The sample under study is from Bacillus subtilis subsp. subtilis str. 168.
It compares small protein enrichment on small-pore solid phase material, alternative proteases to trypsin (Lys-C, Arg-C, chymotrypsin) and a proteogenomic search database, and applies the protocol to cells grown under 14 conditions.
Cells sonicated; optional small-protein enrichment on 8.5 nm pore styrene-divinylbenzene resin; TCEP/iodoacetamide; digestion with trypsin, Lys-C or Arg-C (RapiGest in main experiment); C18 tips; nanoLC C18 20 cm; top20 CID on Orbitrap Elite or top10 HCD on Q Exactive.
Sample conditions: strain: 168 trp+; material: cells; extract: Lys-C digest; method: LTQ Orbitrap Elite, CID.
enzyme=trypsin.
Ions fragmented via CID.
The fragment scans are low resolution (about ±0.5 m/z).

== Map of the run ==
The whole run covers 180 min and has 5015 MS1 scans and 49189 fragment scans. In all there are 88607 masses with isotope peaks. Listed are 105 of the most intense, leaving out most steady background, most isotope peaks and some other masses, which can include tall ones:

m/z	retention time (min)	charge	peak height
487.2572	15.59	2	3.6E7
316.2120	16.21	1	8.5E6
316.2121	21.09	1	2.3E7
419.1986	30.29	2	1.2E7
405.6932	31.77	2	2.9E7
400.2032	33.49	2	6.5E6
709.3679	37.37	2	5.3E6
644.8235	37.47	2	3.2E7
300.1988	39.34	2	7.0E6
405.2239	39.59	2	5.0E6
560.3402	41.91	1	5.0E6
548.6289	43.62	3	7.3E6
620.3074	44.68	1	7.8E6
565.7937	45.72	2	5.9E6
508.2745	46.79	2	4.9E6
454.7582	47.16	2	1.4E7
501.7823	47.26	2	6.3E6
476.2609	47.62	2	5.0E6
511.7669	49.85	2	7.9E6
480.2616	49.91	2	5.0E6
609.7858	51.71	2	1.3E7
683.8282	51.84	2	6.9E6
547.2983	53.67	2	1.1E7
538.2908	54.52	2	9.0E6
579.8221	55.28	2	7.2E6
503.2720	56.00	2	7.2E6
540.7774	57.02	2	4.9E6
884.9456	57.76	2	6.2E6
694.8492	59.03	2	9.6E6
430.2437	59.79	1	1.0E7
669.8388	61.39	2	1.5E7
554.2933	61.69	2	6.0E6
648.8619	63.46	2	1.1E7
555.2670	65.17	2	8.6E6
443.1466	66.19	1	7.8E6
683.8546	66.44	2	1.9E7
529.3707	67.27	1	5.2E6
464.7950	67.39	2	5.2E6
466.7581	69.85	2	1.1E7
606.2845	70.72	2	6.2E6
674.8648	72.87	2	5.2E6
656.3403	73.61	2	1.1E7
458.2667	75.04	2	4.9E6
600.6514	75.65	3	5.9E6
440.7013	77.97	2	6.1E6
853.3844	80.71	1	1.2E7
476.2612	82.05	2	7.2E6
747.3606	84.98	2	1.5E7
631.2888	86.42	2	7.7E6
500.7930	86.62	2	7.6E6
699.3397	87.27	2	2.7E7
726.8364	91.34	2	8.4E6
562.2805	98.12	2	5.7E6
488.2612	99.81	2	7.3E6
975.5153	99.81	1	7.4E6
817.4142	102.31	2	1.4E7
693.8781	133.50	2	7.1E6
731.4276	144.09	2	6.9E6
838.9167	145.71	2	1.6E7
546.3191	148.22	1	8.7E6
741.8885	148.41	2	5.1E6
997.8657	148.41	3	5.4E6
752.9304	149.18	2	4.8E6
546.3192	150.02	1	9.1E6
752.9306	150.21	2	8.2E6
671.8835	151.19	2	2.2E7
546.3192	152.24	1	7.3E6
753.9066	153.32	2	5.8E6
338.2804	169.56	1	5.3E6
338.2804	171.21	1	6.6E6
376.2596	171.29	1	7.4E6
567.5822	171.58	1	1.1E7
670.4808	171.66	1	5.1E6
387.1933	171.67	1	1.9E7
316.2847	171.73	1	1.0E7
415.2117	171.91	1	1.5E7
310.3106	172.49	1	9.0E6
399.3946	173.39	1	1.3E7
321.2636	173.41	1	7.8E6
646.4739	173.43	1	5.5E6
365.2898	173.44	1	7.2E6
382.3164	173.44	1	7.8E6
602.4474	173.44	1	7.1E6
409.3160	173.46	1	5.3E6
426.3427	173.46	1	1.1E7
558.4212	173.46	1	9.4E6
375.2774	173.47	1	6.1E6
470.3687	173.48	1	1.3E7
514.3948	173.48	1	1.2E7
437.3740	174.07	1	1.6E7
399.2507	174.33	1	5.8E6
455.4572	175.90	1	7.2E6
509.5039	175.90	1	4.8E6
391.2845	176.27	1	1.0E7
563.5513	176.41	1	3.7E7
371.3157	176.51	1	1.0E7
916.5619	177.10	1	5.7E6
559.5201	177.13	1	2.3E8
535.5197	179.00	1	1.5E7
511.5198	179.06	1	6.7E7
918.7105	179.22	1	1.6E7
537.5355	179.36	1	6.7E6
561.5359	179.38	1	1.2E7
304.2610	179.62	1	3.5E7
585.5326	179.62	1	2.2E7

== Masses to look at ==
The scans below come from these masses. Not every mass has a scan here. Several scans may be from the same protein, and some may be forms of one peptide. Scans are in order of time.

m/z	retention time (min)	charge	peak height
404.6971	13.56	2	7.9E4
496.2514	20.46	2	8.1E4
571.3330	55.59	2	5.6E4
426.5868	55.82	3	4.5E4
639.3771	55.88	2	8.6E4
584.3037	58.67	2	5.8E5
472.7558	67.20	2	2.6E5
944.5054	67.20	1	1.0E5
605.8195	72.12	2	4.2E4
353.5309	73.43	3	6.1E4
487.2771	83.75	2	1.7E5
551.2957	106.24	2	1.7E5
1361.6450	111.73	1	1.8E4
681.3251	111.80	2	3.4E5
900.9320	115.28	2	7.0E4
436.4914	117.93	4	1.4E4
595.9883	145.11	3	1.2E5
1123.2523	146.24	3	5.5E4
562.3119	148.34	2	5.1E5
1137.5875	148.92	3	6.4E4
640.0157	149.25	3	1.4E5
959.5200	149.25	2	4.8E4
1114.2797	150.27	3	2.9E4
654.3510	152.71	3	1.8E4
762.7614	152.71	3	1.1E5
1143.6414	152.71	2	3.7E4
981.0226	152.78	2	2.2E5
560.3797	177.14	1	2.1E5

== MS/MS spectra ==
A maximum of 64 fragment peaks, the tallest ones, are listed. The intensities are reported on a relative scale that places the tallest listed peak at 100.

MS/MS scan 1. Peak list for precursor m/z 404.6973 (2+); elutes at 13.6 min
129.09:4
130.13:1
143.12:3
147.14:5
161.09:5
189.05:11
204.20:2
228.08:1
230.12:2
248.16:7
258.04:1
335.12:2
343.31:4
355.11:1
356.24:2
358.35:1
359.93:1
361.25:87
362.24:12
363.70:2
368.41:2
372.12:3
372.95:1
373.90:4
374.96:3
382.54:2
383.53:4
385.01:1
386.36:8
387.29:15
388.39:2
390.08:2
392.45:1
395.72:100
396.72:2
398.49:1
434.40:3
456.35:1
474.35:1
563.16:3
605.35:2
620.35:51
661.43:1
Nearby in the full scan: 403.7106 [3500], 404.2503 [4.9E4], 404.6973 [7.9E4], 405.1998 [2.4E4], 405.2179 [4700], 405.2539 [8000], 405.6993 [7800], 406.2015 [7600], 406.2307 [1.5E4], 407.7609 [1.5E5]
Assignments: 129.09 -> y1-H2O, 147.14 -> y1, 161.09 -> a2, 189.05 -> b2, 204.20 -> y2, 335.12 -> y3, 361.25 -> y7^2, 395.72 -> precursor-H2O^2, 434.40 -> y4, 563.16 -> y5, 605.35 -> b6, 620.35 -> y6
Sequence: STGEVMGK - 99%
From: Carbamoyl phosphate synthase pyrimidine-specific large chain (pyrAB, P25994)

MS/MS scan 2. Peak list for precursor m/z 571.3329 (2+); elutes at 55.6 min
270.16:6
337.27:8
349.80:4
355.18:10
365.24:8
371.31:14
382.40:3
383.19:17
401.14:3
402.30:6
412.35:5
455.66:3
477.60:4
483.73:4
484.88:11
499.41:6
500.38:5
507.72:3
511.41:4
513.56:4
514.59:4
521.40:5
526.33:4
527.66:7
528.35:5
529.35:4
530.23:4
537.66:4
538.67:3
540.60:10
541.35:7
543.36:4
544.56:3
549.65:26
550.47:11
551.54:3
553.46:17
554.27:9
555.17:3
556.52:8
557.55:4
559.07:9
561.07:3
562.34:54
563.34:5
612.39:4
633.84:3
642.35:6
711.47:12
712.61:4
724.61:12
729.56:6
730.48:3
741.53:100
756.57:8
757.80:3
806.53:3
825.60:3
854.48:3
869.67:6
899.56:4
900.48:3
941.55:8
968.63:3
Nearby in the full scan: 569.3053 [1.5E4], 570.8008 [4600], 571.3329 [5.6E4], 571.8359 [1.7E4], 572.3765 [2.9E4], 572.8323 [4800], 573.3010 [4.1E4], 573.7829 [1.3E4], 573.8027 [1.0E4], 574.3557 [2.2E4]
Assignments: none made
Sequence: no confident match

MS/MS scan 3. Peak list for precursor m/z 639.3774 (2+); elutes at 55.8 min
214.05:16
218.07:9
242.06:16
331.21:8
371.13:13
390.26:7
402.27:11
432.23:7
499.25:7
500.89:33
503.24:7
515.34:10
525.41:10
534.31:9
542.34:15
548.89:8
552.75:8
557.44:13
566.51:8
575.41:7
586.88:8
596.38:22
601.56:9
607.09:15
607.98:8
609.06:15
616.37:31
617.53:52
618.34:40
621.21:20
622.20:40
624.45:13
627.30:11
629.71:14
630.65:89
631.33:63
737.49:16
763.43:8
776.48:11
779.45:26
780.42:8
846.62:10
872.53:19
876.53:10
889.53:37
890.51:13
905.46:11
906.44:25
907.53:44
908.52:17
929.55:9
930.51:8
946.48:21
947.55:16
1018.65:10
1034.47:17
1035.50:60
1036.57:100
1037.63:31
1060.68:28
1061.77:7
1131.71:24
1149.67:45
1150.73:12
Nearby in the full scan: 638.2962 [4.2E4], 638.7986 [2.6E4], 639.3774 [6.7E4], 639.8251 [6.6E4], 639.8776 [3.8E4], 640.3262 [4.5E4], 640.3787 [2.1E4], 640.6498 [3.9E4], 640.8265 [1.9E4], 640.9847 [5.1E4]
Assignments: 218.07 -> y2, 242.06 -> b2, 331.21 -> y3, 371.13 -> b3, 390.26 -> y7^2, 402.27 -> y4, 499.25 -> b4, 515.34 -> y5, 575.41 -> y10^2, 616.37 -> y6, 630.65 -> precursor-H2O^2, 631.33 -> precursor-NH3^2, 763.43 -> b6, 779.45 -> y7, 780.42 -> y7+i, 876.53 -> b7, 907.53 -> y8, 908.52 -> y8+i, 929.55 -> b8-H2O, 1036.57 -> y9, 1037.63 -> y9+i, 1060.68 -> b9, 1061.77 -> b9+i, 1131.71 -> b10, 1149.67 -> y10, 1150.73 -> y10+i
Sequence: KIEQYTIALAK - 99%
From: Carbamoyl phosphate synthase pyrimidine-specific large chain (pyrAB, P25994)

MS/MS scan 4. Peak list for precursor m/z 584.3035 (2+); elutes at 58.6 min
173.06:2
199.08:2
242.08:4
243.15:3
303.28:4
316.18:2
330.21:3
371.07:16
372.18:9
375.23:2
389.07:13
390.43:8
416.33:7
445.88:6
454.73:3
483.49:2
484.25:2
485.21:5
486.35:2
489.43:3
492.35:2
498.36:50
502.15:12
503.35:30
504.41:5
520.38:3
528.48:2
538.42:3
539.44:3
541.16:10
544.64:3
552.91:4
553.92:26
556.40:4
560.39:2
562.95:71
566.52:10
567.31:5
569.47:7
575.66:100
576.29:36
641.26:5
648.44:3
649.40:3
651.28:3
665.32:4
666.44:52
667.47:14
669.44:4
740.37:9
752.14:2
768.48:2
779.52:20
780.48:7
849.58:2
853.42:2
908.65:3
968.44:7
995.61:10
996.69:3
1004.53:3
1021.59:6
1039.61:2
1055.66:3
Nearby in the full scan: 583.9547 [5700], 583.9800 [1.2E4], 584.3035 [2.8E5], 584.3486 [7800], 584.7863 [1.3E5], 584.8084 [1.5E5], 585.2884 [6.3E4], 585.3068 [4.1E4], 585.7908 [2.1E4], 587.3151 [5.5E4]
Assignments: 173.06 -> b1, 242.08 -> b2-H2O, 303.28 -> y2, 371.07 -> b3-H2O, 389.07 -> b3, 416.33 -> y3, 484.25 -> b4-H2O, 498.36 -> y8^2, 502.15 -> b4, 503.35 -> y4, 504.41 -> y4+i, 575.66 -> precursor-H2O^2, 648.44 -> y5-H2O, 665.32 -> b5, 666.44 -> y5, 667.47 -> y5+i, 779.52 -> y6, 780.48 -> y6+i, 908.65 -> y7, 995.61 -> y8, 996.69 -> y8+i, 1004.53 -> b8-NH3, 1021.59 -> b8
Sequence: (+43.01)-ESELYSLRK - 90%
From: Carbamoyl phosphate synthase pyrimidine-specific large chain (pyrAB, P25994)

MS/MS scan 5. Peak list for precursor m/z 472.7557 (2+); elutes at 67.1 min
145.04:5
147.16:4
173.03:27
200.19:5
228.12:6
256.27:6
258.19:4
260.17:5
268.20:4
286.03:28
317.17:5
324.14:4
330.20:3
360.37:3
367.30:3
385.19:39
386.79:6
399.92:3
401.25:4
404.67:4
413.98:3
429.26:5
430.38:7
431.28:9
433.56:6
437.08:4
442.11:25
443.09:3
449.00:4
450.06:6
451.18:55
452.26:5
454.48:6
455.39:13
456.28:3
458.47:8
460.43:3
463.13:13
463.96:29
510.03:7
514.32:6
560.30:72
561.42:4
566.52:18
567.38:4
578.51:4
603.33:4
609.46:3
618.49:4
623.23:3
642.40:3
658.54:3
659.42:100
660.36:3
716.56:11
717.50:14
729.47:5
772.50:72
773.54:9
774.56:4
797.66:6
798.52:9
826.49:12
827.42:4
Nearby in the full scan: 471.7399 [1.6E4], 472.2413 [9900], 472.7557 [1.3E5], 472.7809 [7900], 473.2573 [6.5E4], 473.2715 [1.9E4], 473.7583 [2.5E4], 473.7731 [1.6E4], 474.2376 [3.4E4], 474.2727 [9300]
Assignments: 145.04 -> a1, 147.16 -> y1, 173.03 -> b1, 258.19 -> a2, 260.17 -> y2, 268.20 -> b2-H2O, 286.03 -> b2, 317.17 -> y3, 367.30 -> b3-H2O, 385.19 -> b3, 431.28 -> y4, 463.96 -> precursor-H2O^2, 514.32 -> b4, 560.30 -> y5, 561.42 -> y5+i, 642.40 -> y6-NH3, 659.42 -> y6, 660.36 -> y6+i, 772.50 -> y7, 773.54 -> y7+i, 798.52 -> b7
Sequence: (+43.01)-EIVENGLK - 90%
From: Carbamoyl phosphate synthase pyrimidine-specific large chain (pyrAB, P25994)

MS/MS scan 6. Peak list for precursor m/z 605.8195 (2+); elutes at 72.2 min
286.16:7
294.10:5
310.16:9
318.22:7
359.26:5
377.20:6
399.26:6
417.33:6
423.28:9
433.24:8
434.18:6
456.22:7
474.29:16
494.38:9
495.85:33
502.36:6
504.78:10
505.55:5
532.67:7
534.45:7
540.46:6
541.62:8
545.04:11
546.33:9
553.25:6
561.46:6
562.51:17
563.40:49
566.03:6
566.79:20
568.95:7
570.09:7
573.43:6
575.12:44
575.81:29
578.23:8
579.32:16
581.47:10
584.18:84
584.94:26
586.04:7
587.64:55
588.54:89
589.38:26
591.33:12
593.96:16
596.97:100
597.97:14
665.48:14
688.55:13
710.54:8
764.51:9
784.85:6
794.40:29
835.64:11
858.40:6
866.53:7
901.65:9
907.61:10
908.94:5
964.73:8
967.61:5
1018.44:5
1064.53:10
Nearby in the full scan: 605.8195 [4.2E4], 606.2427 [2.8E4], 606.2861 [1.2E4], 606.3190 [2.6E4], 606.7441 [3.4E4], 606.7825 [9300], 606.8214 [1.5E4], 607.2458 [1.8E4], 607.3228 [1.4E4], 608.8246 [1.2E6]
Assignments: 286.16 -> b3-H2O, 310.16 -> y2, 399.26 -> b4-H2O, 417.33 -> b4, 423.28 -> y3, 494.38 -> y4, 495.85 -> y8-H2O^2, 504.78 -> y8^2, 546.33 -> b5, 596.97 -> precursor-H2O^2, 665.48 -> y5, 794.40 -> y6, 901.65 -> b8, 907.61 -> y7, 1064.53 -> b9
Sequence: DSTLEK(+43.01)ALYK - 90%
From: Carbamoyl phosphate synthase pyrimidine-specific large chain (pyrAB, P25994)

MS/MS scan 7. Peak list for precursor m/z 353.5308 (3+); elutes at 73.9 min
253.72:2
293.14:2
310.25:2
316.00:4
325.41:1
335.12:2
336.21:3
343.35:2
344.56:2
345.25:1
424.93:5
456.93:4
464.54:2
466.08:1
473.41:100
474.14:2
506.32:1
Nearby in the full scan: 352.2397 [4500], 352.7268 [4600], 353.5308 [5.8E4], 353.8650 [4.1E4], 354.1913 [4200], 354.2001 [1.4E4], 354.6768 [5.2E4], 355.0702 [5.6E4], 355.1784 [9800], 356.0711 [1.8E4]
Assignments: 424.93 -> y6^2, 456.93 -> b7^2, 473.41 -> y7^2
Sequence: IPRWPFDK - 99%
From: Carbamoyl phosphate synthase pyrimidine-specific large chain (pyrAB, P25994)

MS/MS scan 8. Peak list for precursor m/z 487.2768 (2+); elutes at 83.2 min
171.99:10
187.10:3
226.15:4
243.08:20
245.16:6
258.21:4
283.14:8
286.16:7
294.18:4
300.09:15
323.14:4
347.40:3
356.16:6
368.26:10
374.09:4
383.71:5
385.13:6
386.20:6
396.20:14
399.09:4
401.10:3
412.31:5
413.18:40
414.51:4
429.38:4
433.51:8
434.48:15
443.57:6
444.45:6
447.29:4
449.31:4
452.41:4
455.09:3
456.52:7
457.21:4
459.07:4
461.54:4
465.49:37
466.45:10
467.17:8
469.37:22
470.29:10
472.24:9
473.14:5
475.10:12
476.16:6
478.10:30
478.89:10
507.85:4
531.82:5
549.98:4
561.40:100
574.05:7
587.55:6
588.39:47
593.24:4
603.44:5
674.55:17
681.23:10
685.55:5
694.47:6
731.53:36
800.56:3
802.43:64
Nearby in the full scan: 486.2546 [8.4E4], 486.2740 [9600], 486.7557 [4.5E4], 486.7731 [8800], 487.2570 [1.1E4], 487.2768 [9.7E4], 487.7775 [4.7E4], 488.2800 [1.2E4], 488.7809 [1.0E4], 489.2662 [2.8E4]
Assignments: 171.99 -> b1, 243.08 -> b2, 283.14 -> b3-NH3, 294.18 -> y2, 300.09 -> b3, 396.20 -> b4-NH3, 413.18 -> b4, 467.17 -> b5-NH3, 472.24 -> y4-H2O, 478.10 -> precursor-H2O^2, 561.40 -> y5, 674.55 -> y6, 731.53 -> y7, 802.43 -> y8
Sequence: (+43.01)-QAGIAPVFK - 85%
From: Carbamoyl phosphate synthase pyrimidine-specific large chain (pyrAB, P25994)

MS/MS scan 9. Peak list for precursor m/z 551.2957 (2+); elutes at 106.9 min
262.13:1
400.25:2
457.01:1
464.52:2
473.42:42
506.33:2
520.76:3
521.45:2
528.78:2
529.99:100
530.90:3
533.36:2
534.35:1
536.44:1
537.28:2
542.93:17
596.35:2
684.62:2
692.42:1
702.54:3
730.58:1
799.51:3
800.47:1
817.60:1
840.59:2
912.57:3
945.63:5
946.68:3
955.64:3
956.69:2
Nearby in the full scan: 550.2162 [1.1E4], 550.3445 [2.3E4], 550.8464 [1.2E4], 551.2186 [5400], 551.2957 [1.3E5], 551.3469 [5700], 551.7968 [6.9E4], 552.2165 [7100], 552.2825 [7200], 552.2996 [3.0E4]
Assignments: 473.42 -> y7^2, 840.59 -> b6, 945.63 -> y7, 946.68 -> y7+i, 955.64 -> b7, 956.69 -> b7+i
Sequence: (+43.01)-IPRWPFDK - 85%
From: Carbamoyl phosphate synthase pyrimidine-specific large chain (pyrAB, P25994)

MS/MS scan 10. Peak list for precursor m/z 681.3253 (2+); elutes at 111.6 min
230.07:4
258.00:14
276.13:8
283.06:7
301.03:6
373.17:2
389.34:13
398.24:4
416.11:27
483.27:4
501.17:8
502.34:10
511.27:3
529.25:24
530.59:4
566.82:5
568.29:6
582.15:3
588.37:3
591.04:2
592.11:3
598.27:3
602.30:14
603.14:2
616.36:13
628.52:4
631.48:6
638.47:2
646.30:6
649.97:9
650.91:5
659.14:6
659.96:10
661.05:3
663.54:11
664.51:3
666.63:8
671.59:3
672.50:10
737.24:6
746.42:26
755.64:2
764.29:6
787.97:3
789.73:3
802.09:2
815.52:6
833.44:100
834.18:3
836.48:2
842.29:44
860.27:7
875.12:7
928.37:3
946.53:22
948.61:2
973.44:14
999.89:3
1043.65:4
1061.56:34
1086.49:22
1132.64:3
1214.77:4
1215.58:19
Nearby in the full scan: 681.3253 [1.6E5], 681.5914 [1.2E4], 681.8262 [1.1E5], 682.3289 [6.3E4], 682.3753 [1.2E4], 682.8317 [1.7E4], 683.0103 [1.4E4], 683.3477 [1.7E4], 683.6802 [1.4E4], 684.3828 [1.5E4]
Assignments: 230.07 -> b2, 276.13 -> y2, 283.06 -> b3-H2O, 301.03 -> b3, 389.34 -> y3, 398.24 -> b4-H2O, 416.11 -> b4, 501.17 -> a5, 502.34 -> y4, 511.27 -> b5-H2O, 529.25 -> b5, 566.82 -> y10^2, 598.27 -> b6-H2O, 602.30 -> y11^2, 616.36 -> b6, 631.48 -> y5, 672.50 -> precursor-H2O^2, 746.42 -> y6, 815.52 -> y7-H2O, 833.44 -> y7, 842.29 -> b8-H2O, 860.27 -> b8, 946.53 -> y8, 973.44 -> b9, 1061.56 -> y9, 1086.49 -> b10, 1132.64 -> y10, 1215.58 -> b11
Sequence: (+43.01)-DAADISDELLEK - 90%
From: Carbamoyl phosphate synthase pyrimidine-specific large chain (pyrAB, P25994)

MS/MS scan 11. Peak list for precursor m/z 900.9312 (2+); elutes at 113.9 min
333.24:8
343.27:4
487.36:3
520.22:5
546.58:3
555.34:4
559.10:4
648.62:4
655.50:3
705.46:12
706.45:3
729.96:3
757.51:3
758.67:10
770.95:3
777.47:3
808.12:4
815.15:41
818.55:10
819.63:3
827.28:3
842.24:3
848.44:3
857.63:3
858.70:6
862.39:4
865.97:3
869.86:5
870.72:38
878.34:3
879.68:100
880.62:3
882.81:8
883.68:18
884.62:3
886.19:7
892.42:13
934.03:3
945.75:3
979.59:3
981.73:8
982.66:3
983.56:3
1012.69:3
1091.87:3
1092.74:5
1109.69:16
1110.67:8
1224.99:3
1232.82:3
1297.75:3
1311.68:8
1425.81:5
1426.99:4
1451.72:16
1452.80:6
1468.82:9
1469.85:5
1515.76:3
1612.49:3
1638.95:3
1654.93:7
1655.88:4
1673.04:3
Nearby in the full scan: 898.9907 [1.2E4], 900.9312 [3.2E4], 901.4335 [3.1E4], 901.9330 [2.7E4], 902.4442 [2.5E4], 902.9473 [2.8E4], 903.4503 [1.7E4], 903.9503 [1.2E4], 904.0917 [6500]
Assignments: 333.24 -> y2, 343.27 -> b3, 555.34 -> y8^2, 705.46 -> y5, 706.45 -> y5+i, 729.96 -> y11^2, 758.67 -> y12^2, 815.15 -> y13^2, 818.55 -> y6, 819.63 -> y6+i, 981.73 -> y7, 982.66 -> y7+i, 1092.74 -> y8-NH3, 1109.69 -> y8, 1110.67 -> y8+i, 1451.72 -> b12-NH3, 1452.80 -> b12-NH3+i, 1468.82 -> b12, 1469.85 -> b12+i, 1515.76 -> y12, 1654.93 -> b13, 1655.88 -> b13+i
Sequence: (+43.01)-ELGFSDQYISREWK - 85%
From: Carbamoyl phosphate synthase pyrimidine-specific large chain (pyrAB, P25994)

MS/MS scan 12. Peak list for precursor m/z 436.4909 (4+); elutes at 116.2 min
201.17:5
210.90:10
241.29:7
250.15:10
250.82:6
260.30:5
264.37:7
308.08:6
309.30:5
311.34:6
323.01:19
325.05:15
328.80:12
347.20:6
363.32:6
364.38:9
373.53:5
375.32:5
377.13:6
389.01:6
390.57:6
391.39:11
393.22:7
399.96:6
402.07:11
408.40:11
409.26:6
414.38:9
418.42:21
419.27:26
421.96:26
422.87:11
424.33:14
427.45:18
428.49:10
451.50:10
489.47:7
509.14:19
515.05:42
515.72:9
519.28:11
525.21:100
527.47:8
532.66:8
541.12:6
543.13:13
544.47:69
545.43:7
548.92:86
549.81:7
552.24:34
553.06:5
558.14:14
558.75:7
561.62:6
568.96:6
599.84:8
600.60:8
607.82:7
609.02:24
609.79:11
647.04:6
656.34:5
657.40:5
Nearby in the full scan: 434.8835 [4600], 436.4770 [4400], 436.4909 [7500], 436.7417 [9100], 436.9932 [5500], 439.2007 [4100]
Assignments: 260.30 -> y2, 328.80 -> b6^2, 364.38 -> b7^2, 414.38 -> b4, 421.96 -> b8^2, 451.50 -> y7^2, 509.14 -> y8^2 or b5-H2O, 525.21 -> y13^3, 527.47 -> b5, 544.47 -> y9^2, 558.14 -> y14^3, 609.02 -> y10^2, 656.34 -> b6
Sequence: AVRSLEADVYHLELK - 99%
From: Carbamoyl phosphate synthase pyrimidine-specific large chain (pyrAB, P25994)

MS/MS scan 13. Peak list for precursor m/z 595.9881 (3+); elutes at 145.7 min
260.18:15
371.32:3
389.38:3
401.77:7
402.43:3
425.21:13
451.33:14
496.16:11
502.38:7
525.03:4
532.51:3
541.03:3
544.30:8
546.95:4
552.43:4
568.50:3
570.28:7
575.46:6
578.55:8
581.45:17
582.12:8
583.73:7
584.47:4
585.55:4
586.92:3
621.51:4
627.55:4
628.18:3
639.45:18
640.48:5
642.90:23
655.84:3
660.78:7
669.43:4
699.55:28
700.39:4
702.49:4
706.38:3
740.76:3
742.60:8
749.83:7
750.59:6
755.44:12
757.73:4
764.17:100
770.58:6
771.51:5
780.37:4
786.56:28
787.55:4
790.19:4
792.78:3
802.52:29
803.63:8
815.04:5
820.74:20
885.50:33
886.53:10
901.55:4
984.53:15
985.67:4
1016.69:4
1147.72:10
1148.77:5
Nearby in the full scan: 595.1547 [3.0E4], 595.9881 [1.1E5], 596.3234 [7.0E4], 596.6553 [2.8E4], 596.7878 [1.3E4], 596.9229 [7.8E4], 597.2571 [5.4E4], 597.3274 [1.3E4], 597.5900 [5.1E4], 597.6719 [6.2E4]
Relative to scan 12, this peptide measures about 43.01 Da heavier. Shared peaks include that scan's y2, y7^2 and y9^2.
Assignments: 260.18 -> y2, 371.32 -> y3-H2O, 389.38 -> y3, 401.77 -> y6^2, 451.33 -> y7^2, 502.38 -> y4, 544.30 -> y9^2, 552.43 -> b5-H2O, 621.51 -> y5-H2O, 639.45 -> y5, 640.48 -> y5+i, 642.90 -> b11^2, 699.55 -> b12^2 or b6, 764.17 -> b13^2, 770.58 -> b7, 802.52 -> y6, 803.63 -> y6+i, 820.74 -> b14^2, 885.50 -> b8, 886.53 -> b8+i, 901.55 -> y7, 984.53 -> b9, 985.67 -> b9+i, 1016.69 -> y8, 1147.72 -> b10, 1148.77 -> b10+i
Sequence: (+43.01)-AVRSLEADVYHLELK - 85%
From: Carbamoyl phosphate synthase pyrimidine-specific large chain (pyrAB, P25994)

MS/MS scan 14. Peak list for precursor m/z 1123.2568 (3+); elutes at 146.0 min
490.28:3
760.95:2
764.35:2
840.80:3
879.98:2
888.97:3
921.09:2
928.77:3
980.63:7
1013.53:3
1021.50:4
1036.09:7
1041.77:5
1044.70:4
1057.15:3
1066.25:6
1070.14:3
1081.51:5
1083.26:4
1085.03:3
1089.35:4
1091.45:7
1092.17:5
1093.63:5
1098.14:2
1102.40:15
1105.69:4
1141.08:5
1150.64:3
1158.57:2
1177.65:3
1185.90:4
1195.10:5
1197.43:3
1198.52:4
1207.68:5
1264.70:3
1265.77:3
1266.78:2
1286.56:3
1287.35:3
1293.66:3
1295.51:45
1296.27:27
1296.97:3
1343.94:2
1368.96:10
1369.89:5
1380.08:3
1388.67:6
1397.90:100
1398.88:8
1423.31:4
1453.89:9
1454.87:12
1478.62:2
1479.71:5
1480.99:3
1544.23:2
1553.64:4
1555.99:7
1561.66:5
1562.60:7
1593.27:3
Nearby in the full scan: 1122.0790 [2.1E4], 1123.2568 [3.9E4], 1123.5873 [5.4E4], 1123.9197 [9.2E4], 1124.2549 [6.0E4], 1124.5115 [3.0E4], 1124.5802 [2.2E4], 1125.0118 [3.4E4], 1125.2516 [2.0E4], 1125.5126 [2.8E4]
Assignments: 490.28 -> y4, 980.63 -> y8, 1093.63 -> y9, 1150.64 -> y10, 1197.43 -> y23^2, 1207.68 -> y11, 1264.70 -> y12, 1295.51 -> y25^2, 1343.94 -> b12, 1368.96 -> y26^2, 1453.89 -> y28^2, 1479.71 -> y15
Sequence: FVSQIGFPVIVRPAYTLGGTGGGIC(+57.02)SNETELK - 90%
From: Carbamoyl phosphate synthase pyrimidine-specific large chain (pyrAB, P25994)

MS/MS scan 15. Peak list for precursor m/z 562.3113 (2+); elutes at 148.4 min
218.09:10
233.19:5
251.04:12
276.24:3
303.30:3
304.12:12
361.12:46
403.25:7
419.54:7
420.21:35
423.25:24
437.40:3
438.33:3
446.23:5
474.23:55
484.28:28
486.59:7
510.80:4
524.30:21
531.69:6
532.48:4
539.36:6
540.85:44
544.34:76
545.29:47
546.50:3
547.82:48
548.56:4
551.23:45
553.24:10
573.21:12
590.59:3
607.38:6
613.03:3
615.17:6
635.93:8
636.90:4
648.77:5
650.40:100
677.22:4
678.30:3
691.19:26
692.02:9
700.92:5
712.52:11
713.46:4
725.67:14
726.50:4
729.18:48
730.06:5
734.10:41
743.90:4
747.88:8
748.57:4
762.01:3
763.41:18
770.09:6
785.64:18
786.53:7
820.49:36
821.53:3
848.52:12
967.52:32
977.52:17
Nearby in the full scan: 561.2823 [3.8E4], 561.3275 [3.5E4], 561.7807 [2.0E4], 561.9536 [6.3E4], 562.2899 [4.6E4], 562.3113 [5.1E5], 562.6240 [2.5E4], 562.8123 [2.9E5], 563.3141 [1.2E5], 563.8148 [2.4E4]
Assignments: 304.12 -> b2, 361.12 -> b3, 423.25 -> y3, 446.23 -> a4, 474.23 -> b4, 484.28 -> y8^2, 551.23 -> y4, 553.24 -> precursor-H2O^2, 573.21 -> b5, 650.40 -> y5, 763.41 -> y6, 820.49 -> y7, 821.53 -> y7+i, 848.52 -> b7, 967.52 -> y8, 977.52 -> b8
Sequence: (+43.01)-LFGIVQFEK - 90%
From: Carbamoyl phosphate synthase pyrimidine-specific large chain (pyrAB, P25994)

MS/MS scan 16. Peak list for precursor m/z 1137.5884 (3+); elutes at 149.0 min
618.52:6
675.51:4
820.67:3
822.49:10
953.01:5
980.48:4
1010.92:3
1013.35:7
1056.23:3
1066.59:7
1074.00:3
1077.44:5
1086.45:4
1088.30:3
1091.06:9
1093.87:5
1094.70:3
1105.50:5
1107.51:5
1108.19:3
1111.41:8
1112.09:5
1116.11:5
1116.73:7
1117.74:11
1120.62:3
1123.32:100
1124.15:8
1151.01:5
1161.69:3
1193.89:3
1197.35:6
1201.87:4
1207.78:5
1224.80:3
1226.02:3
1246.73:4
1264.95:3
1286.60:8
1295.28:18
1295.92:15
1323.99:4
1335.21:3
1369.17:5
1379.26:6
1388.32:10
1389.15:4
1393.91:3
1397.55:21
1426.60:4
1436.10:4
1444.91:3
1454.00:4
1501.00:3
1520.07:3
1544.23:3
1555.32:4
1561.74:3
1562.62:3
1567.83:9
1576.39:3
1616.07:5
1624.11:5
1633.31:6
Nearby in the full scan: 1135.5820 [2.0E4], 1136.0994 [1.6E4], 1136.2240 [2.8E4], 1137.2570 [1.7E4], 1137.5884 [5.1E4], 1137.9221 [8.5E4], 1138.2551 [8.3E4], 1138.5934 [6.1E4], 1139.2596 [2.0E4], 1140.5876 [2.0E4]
Compared with scan 14, the neutral mass is about 42.99 Da heavier. Recurring here: that scan's y8, y11, y23^2, y25^2 and y28^2.
Assignments: 618.52 -> b5, 675.51 -> b6, 820.67 -> y7, 822.49 -> b7, 980.48 -> y8, 1013.35 -> y20^2, 1091.06 -> y21^2, 1197.35 -> y23^2, 1207.78 -> y11, 1286.60 -> y25-H2O^2, 1295.28 -> y25^2, 1397.55 -> y27^2, 1454.00 -> y28^2, 1576.39 -> b30^2
Sequence: (+43.01)-FVSQIGFPVIVRPAYTLGGTGGGIC(+57.02)SNETELK - 85%
From: Carbamoyl phosphate synthase pyrimidine-specific large chain (pyrAB, P25994)

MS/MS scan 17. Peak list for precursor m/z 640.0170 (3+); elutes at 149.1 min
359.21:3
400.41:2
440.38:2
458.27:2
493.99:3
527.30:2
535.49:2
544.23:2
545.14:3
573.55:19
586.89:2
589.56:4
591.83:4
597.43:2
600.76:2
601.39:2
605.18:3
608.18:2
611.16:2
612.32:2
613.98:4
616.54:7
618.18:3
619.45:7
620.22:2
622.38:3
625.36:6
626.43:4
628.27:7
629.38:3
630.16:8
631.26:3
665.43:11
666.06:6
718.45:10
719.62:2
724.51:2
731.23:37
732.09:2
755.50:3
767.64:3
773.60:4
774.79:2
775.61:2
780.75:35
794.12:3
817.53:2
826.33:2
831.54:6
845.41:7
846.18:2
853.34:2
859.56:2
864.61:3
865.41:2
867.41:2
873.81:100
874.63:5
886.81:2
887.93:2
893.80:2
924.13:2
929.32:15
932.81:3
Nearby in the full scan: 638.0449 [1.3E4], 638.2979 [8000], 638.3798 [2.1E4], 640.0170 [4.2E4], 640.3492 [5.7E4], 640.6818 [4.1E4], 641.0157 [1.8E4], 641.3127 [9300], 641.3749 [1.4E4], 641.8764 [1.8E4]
Assignments: 359.21 -> b4, 493.99 -> b10^2, 573.55 -> y10^2, 630.16 -> y11^2, 665.43 -> b13^2 or y12^2, 718.45 -> y6, 719.62 -> y6+i, 731.23 -> y13^2, 755.50 -> b8-H2O, 780.75 -> y14^2, 831.54 -> y7, 873.81 -> y16^2, 886.81 -> b17^2, 924.13 -> y17^2, 932.81 -> y8
Sequence: ATGEVMAIGRTLEESLLK - 99%
From: Carbamoyl phosphate synthase pyrimidine-specific large chain (pyrAB, P25994)

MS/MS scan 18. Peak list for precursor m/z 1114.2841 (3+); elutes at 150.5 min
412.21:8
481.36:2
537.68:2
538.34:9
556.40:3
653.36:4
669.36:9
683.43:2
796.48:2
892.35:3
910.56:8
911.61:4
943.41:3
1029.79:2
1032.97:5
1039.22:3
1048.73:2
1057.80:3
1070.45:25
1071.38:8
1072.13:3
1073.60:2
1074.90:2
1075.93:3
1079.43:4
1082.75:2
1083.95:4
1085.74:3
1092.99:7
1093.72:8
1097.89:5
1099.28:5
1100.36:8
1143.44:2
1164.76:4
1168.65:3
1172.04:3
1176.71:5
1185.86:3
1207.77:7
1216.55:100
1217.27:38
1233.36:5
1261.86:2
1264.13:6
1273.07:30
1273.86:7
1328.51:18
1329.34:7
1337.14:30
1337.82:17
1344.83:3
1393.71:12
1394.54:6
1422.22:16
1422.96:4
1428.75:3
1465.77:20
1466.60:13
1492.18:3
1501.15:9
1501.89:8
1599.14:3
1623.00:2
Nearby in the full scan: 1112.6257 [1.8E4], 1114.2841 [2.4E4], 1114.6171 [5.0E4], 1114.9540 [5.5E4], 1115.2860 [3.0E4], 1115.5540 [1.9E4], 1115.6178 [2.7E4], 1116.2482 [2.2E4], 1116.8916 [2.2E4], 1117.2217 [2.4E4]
Assignments: 412.21 -> b4, 538.34 -> b6-H2O, 556.40 -> b6, 669.36 -> b7, 683.43 -> y7-H2O, 910.56 -> b9, 911.61 -> b9+i, 1070.45 -> b21^2 or y31-H2O^3, 1073.60 -> y10, 1216.55 -> y23^2, 1273.07 -> y24^2, 1328.51 -> y25-NH3^2, 1337.14 -> y25^2, 1393.71 -> y26^2, 1422.22 -> y27^2, 1428.75 -> b14, 1465.77 -> y28^2, 1501.15 -> y29^2
Sequence: (+43.01)-ALIASGIQIPNYGSVLLTVADKDKEEGLAIAK - 35%
From: Carbamoyl phosphate synthase pyrimidine-specific large chain (pyrAB, P25994), if the peptide is right

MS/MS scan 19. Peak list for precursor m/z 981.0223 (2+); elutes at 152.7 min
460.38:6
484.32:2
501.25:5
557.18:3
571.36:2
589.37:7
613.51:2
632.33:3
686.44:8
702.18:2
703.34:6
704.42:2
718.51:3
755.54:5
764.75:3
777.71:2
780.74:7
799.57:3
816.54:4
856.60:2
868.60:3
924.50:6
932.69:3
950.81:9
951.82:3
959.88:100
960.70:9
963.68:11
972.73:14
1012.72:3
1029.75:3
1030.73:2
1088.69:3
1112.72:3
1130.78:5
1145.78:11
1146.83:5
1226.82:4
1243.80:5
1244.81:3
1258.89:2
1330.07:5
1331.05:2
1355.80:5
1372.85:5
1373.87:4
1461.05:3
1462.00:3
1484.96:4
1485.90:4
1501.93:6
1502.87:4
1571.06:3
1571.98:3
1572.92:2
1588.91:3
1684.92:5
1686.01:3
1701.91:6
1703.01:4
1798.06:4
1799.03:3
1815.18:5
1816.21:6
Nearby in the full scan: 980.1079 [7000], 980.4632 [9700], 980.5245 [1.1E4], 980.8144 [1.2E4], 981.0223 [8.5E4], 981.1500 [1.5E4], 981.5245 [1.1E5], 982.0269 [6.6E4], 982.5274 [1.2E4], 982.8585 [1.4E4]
Against scan 17, this peptide measures about 43.00 Da heavier. Recurring here: that scan's y6, y8 and y14^2.
Assignments: 460.38 -> y4, 501.25 -> b5, 589.37 -> y5, 632.33 -> b6, 703.34 -> b7, 704.42 -> b7+i, 718.51 -> y6, 780.74 -> y14^2, 816.54 -> b8, 932.69 -> y8, 1012.72 -> b10-NH3, 1029.75 -> b10, 1030.73 -> b10+i, 1088.69 -> y9, 1112.72 -> b11-H2O, 1130.78 -> b11, 1145.78 -> y10, 1146.83 -> y10+i, 1226.82 -> b12-NH3, 1243.80 -> b12, 1244.81 -> b12+i, 1258.89 -> y11, 1330.07 -> y12, 1331.05 -> y12+i, 1355.80 -> b13-NH3, 1372.85 -> b13, 1373.87 -> b13+i, 1461.05 -> y13, 1462.00 -> y13+i, 1484.96 -> b14-NH3, 1485.90 -> b14-NH3+i, 1501.93 -> b14, 1502.87 -> b14+i, 1571.98 -> b15-NH3, 1572.92 -> b15-NH3+i, 1588.91 -> b15, 1684.92 -> b16-NH3, 1686.01 -> b16-NH3+i, 1701.91 -> b16, 1703.01 -> b16+i, 1798.06 -> b17-NH3, 1799.03 -> b17-NH3+i, 1815.18 -> b17, 1816.21 -> b17+i
Sequence: (+43.01)-ATGEVMAIGRTLEESLLK - 85%
From: Carbamoyl phosphate synthase pyrimidine-specific large chain (pyrAB, P25994)

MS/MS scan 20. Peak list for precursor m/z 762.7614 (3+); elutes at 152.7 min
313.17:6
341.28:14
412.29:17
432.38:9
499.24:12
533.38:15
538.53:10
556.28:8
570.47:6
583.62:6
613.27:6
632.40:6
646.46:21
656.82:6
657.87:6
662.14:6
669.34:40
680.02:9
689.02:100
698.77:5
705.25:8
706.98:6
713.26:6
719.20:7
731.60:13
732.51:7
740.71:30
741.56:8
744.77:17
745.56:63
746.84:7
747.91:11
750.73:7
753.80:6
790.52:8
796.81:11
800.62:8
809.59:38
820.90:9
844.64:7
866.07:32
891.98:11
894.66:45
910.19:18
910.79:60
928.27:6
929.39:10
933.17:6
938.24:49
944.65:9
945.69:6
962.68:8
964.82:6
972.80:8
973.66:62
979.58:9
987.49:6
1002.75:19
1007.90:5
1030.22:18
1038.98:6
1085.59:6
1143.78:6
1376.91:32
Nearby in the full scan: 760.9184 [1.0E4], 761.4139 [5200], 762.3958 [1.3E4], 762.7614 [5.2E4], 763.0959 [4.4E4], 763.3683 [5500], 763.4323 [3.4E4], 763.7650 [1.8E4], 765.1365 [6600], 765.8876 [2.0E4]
Assignments: 313.17 -> a3, 341.28 -> b3, 412.29 -> b4, 432.38 -> y4, 499.24 -> b5, 533.38 -> y5, 556.28 -> b6, 583.62 -> y11^2, 646.46 -> y6, 669.34 -> b7, 680.02 -> y13-H2O^2, 689.02 -> y13^2, 745.56 -> y14^2, 800.62 -> y15-H2O^2, 809.59 -> y15^2, 820.90 -> b16^2, 866.07 -> y16^2, 894.66 -> y17^2, 910.79 -> b9, 928.27 -> b18^2, 938.24 -> y18^2, 973.66 -> y19^2, 979.58 -> a10, 1002.75 -> y10, 1030.22 -> y20^2, 1376.91 -> y13
Sequence: (+43.01)-ALIASGIQIPNYGSVLLTVADK - 90%
From: Carbamoyl phosphate synthase pyrimidine-specific large chain (pyrAB, P25994)

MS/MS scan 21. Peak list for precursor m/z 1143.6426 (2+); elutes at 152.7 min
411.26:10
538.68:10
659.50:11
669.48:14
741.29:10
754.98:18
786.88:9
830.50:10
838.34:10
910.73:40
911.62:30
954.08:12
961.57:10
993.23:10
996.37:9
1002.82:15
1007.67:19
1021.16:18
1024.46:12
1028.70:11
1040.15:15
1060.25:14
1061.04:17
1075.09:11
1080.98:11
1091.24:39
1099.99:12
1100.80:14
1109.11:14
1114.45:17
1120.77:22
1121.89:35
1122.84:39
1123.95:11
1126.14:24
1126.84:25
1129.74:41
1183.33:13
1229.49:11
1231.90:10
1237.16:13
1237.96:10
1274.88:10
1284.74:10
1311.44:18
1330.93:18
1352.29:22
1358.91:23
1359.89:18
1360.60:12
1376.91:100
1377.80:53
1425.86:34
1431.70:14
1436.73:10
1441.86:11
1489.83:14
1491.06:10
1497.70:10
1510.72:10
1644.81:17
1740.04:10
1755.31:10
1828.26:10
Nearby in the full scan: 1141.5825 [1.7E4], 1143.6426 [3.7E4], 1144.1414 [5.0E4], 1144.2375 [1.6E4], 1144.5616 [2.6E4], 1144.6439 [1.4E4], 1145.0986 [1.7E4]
Assignments: 669.48 -> b7, 910.73 -> b9, 911.62 -> b9+i, 1002.82 -> y10, 1007.67 -> b10, 1121.89 -> b11, 1284.74 -> b12, 1358.91 -> y13-H2O, 1359.89 -> y13-H2O+i, 1376.91 -> y13, 1377.80 -> y13+i, 1489.83 -> y14
Sequence: (+43.01)-ALIASGIQIPNYGSVLLTVADK - 40%
From: Carbamoyl phosphate synthase pyrimidine-specific large chain (pyrAB, P25994), if the peptide is right

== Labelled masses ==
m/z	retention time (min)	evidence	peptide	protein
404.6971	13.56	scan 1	STGEVMGK	pyrAB
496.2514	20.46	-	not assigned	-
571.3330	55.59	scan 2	not assigned	-
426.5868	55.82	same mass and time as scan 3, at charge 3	KIEQYTIALAK	pyrAB
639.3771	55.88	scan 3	KIEQYTIALAK	pyrAB
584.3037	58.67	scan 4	(+43.01)-ESELYSLRK	pyrAB
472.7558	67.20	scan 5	(+43.01)-EIVENGLK	pyrAB
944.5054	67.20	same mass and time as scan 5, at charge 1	(+43.01)-EIVENGLK	pyrAB
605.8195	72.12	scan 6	DSTLEK(+43.01)ALYK	pyrAB
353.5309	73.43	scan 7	IPRWPFDK	pyrAB
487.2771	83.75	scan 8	(+43.01)-QAGIAPVFK	pyrAB
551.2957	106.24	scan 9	(+43.01)-IPRWPFDK	pyrAB
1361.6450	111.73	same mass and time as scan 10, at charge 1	(+43.01)-DAADISDELLEK	pyrAB
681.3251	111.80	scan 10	(+43.01)-DAADISDELLEK	pyrAB
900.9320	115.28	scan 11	(+43.01)-ELGFSDQYISREWK	pyrAB
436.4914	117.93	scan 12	AVRSLEADVYHLELK	pyrAB
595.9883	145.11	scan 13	(+43.01)-AVRSLEADVYHLELK	pyrAB
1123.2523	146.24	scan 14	FVSQIGFPVIVRPAYTLGGTGGGIC(+57.02)SNETELK	pyrAB
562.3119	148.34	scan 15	(+43.01)-LFGIVQFEK	pyrAB
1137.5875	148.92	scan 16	(+43.01)-FVSQIGFPVIVRPAYTLGGTGGGIC(+57.02)SNETELK	pyrAB
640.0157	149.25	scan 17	ATGEVMAIGRTLEESLLK	pyrAB
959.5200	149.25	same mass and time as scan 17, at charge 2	ATGEVMAIGRTLEESLLK	pyrAB
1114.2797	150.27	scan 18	(+43.01)-ALIASGIQIPNYGSVLLTVADKDKEEGLAIAK (only a guess)	pyrAB, if the peptide is right
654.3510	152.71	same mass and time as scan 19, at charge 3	(+43.01)-ATGEVMAIGRTLEESLLK	pyrAB
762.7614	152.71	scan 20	(+43.01)-ALIASGIQIPNYGSVLLTVADK	pyrAB
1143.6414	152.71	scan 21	(+43.01)-ALIASGIQIPNYGSVLLTVADK (only a guess)	pyrAB, if the peptide is right
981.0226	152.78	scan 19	(+43.01)-ATGEVMAIGRTLEESLLK	pyrAB
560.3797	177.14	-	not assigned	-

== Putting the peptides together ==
- Scans 1, 3, 4, 5, 6, 7, 8, 9, 10, 11, 12, 13, 14, 15, 16, 17, 19 and 20: 14 peptides of Carbamoyl phosphate synthase pyrimidine-specific large chain (pyrAB, P25994). These scans cover residues 158-197, 357-364, 378-422, 462-470, 487-500, 503-520, 799-809 and 906-945 of its 1071 residues. Scans 18 and 21 may belong here too.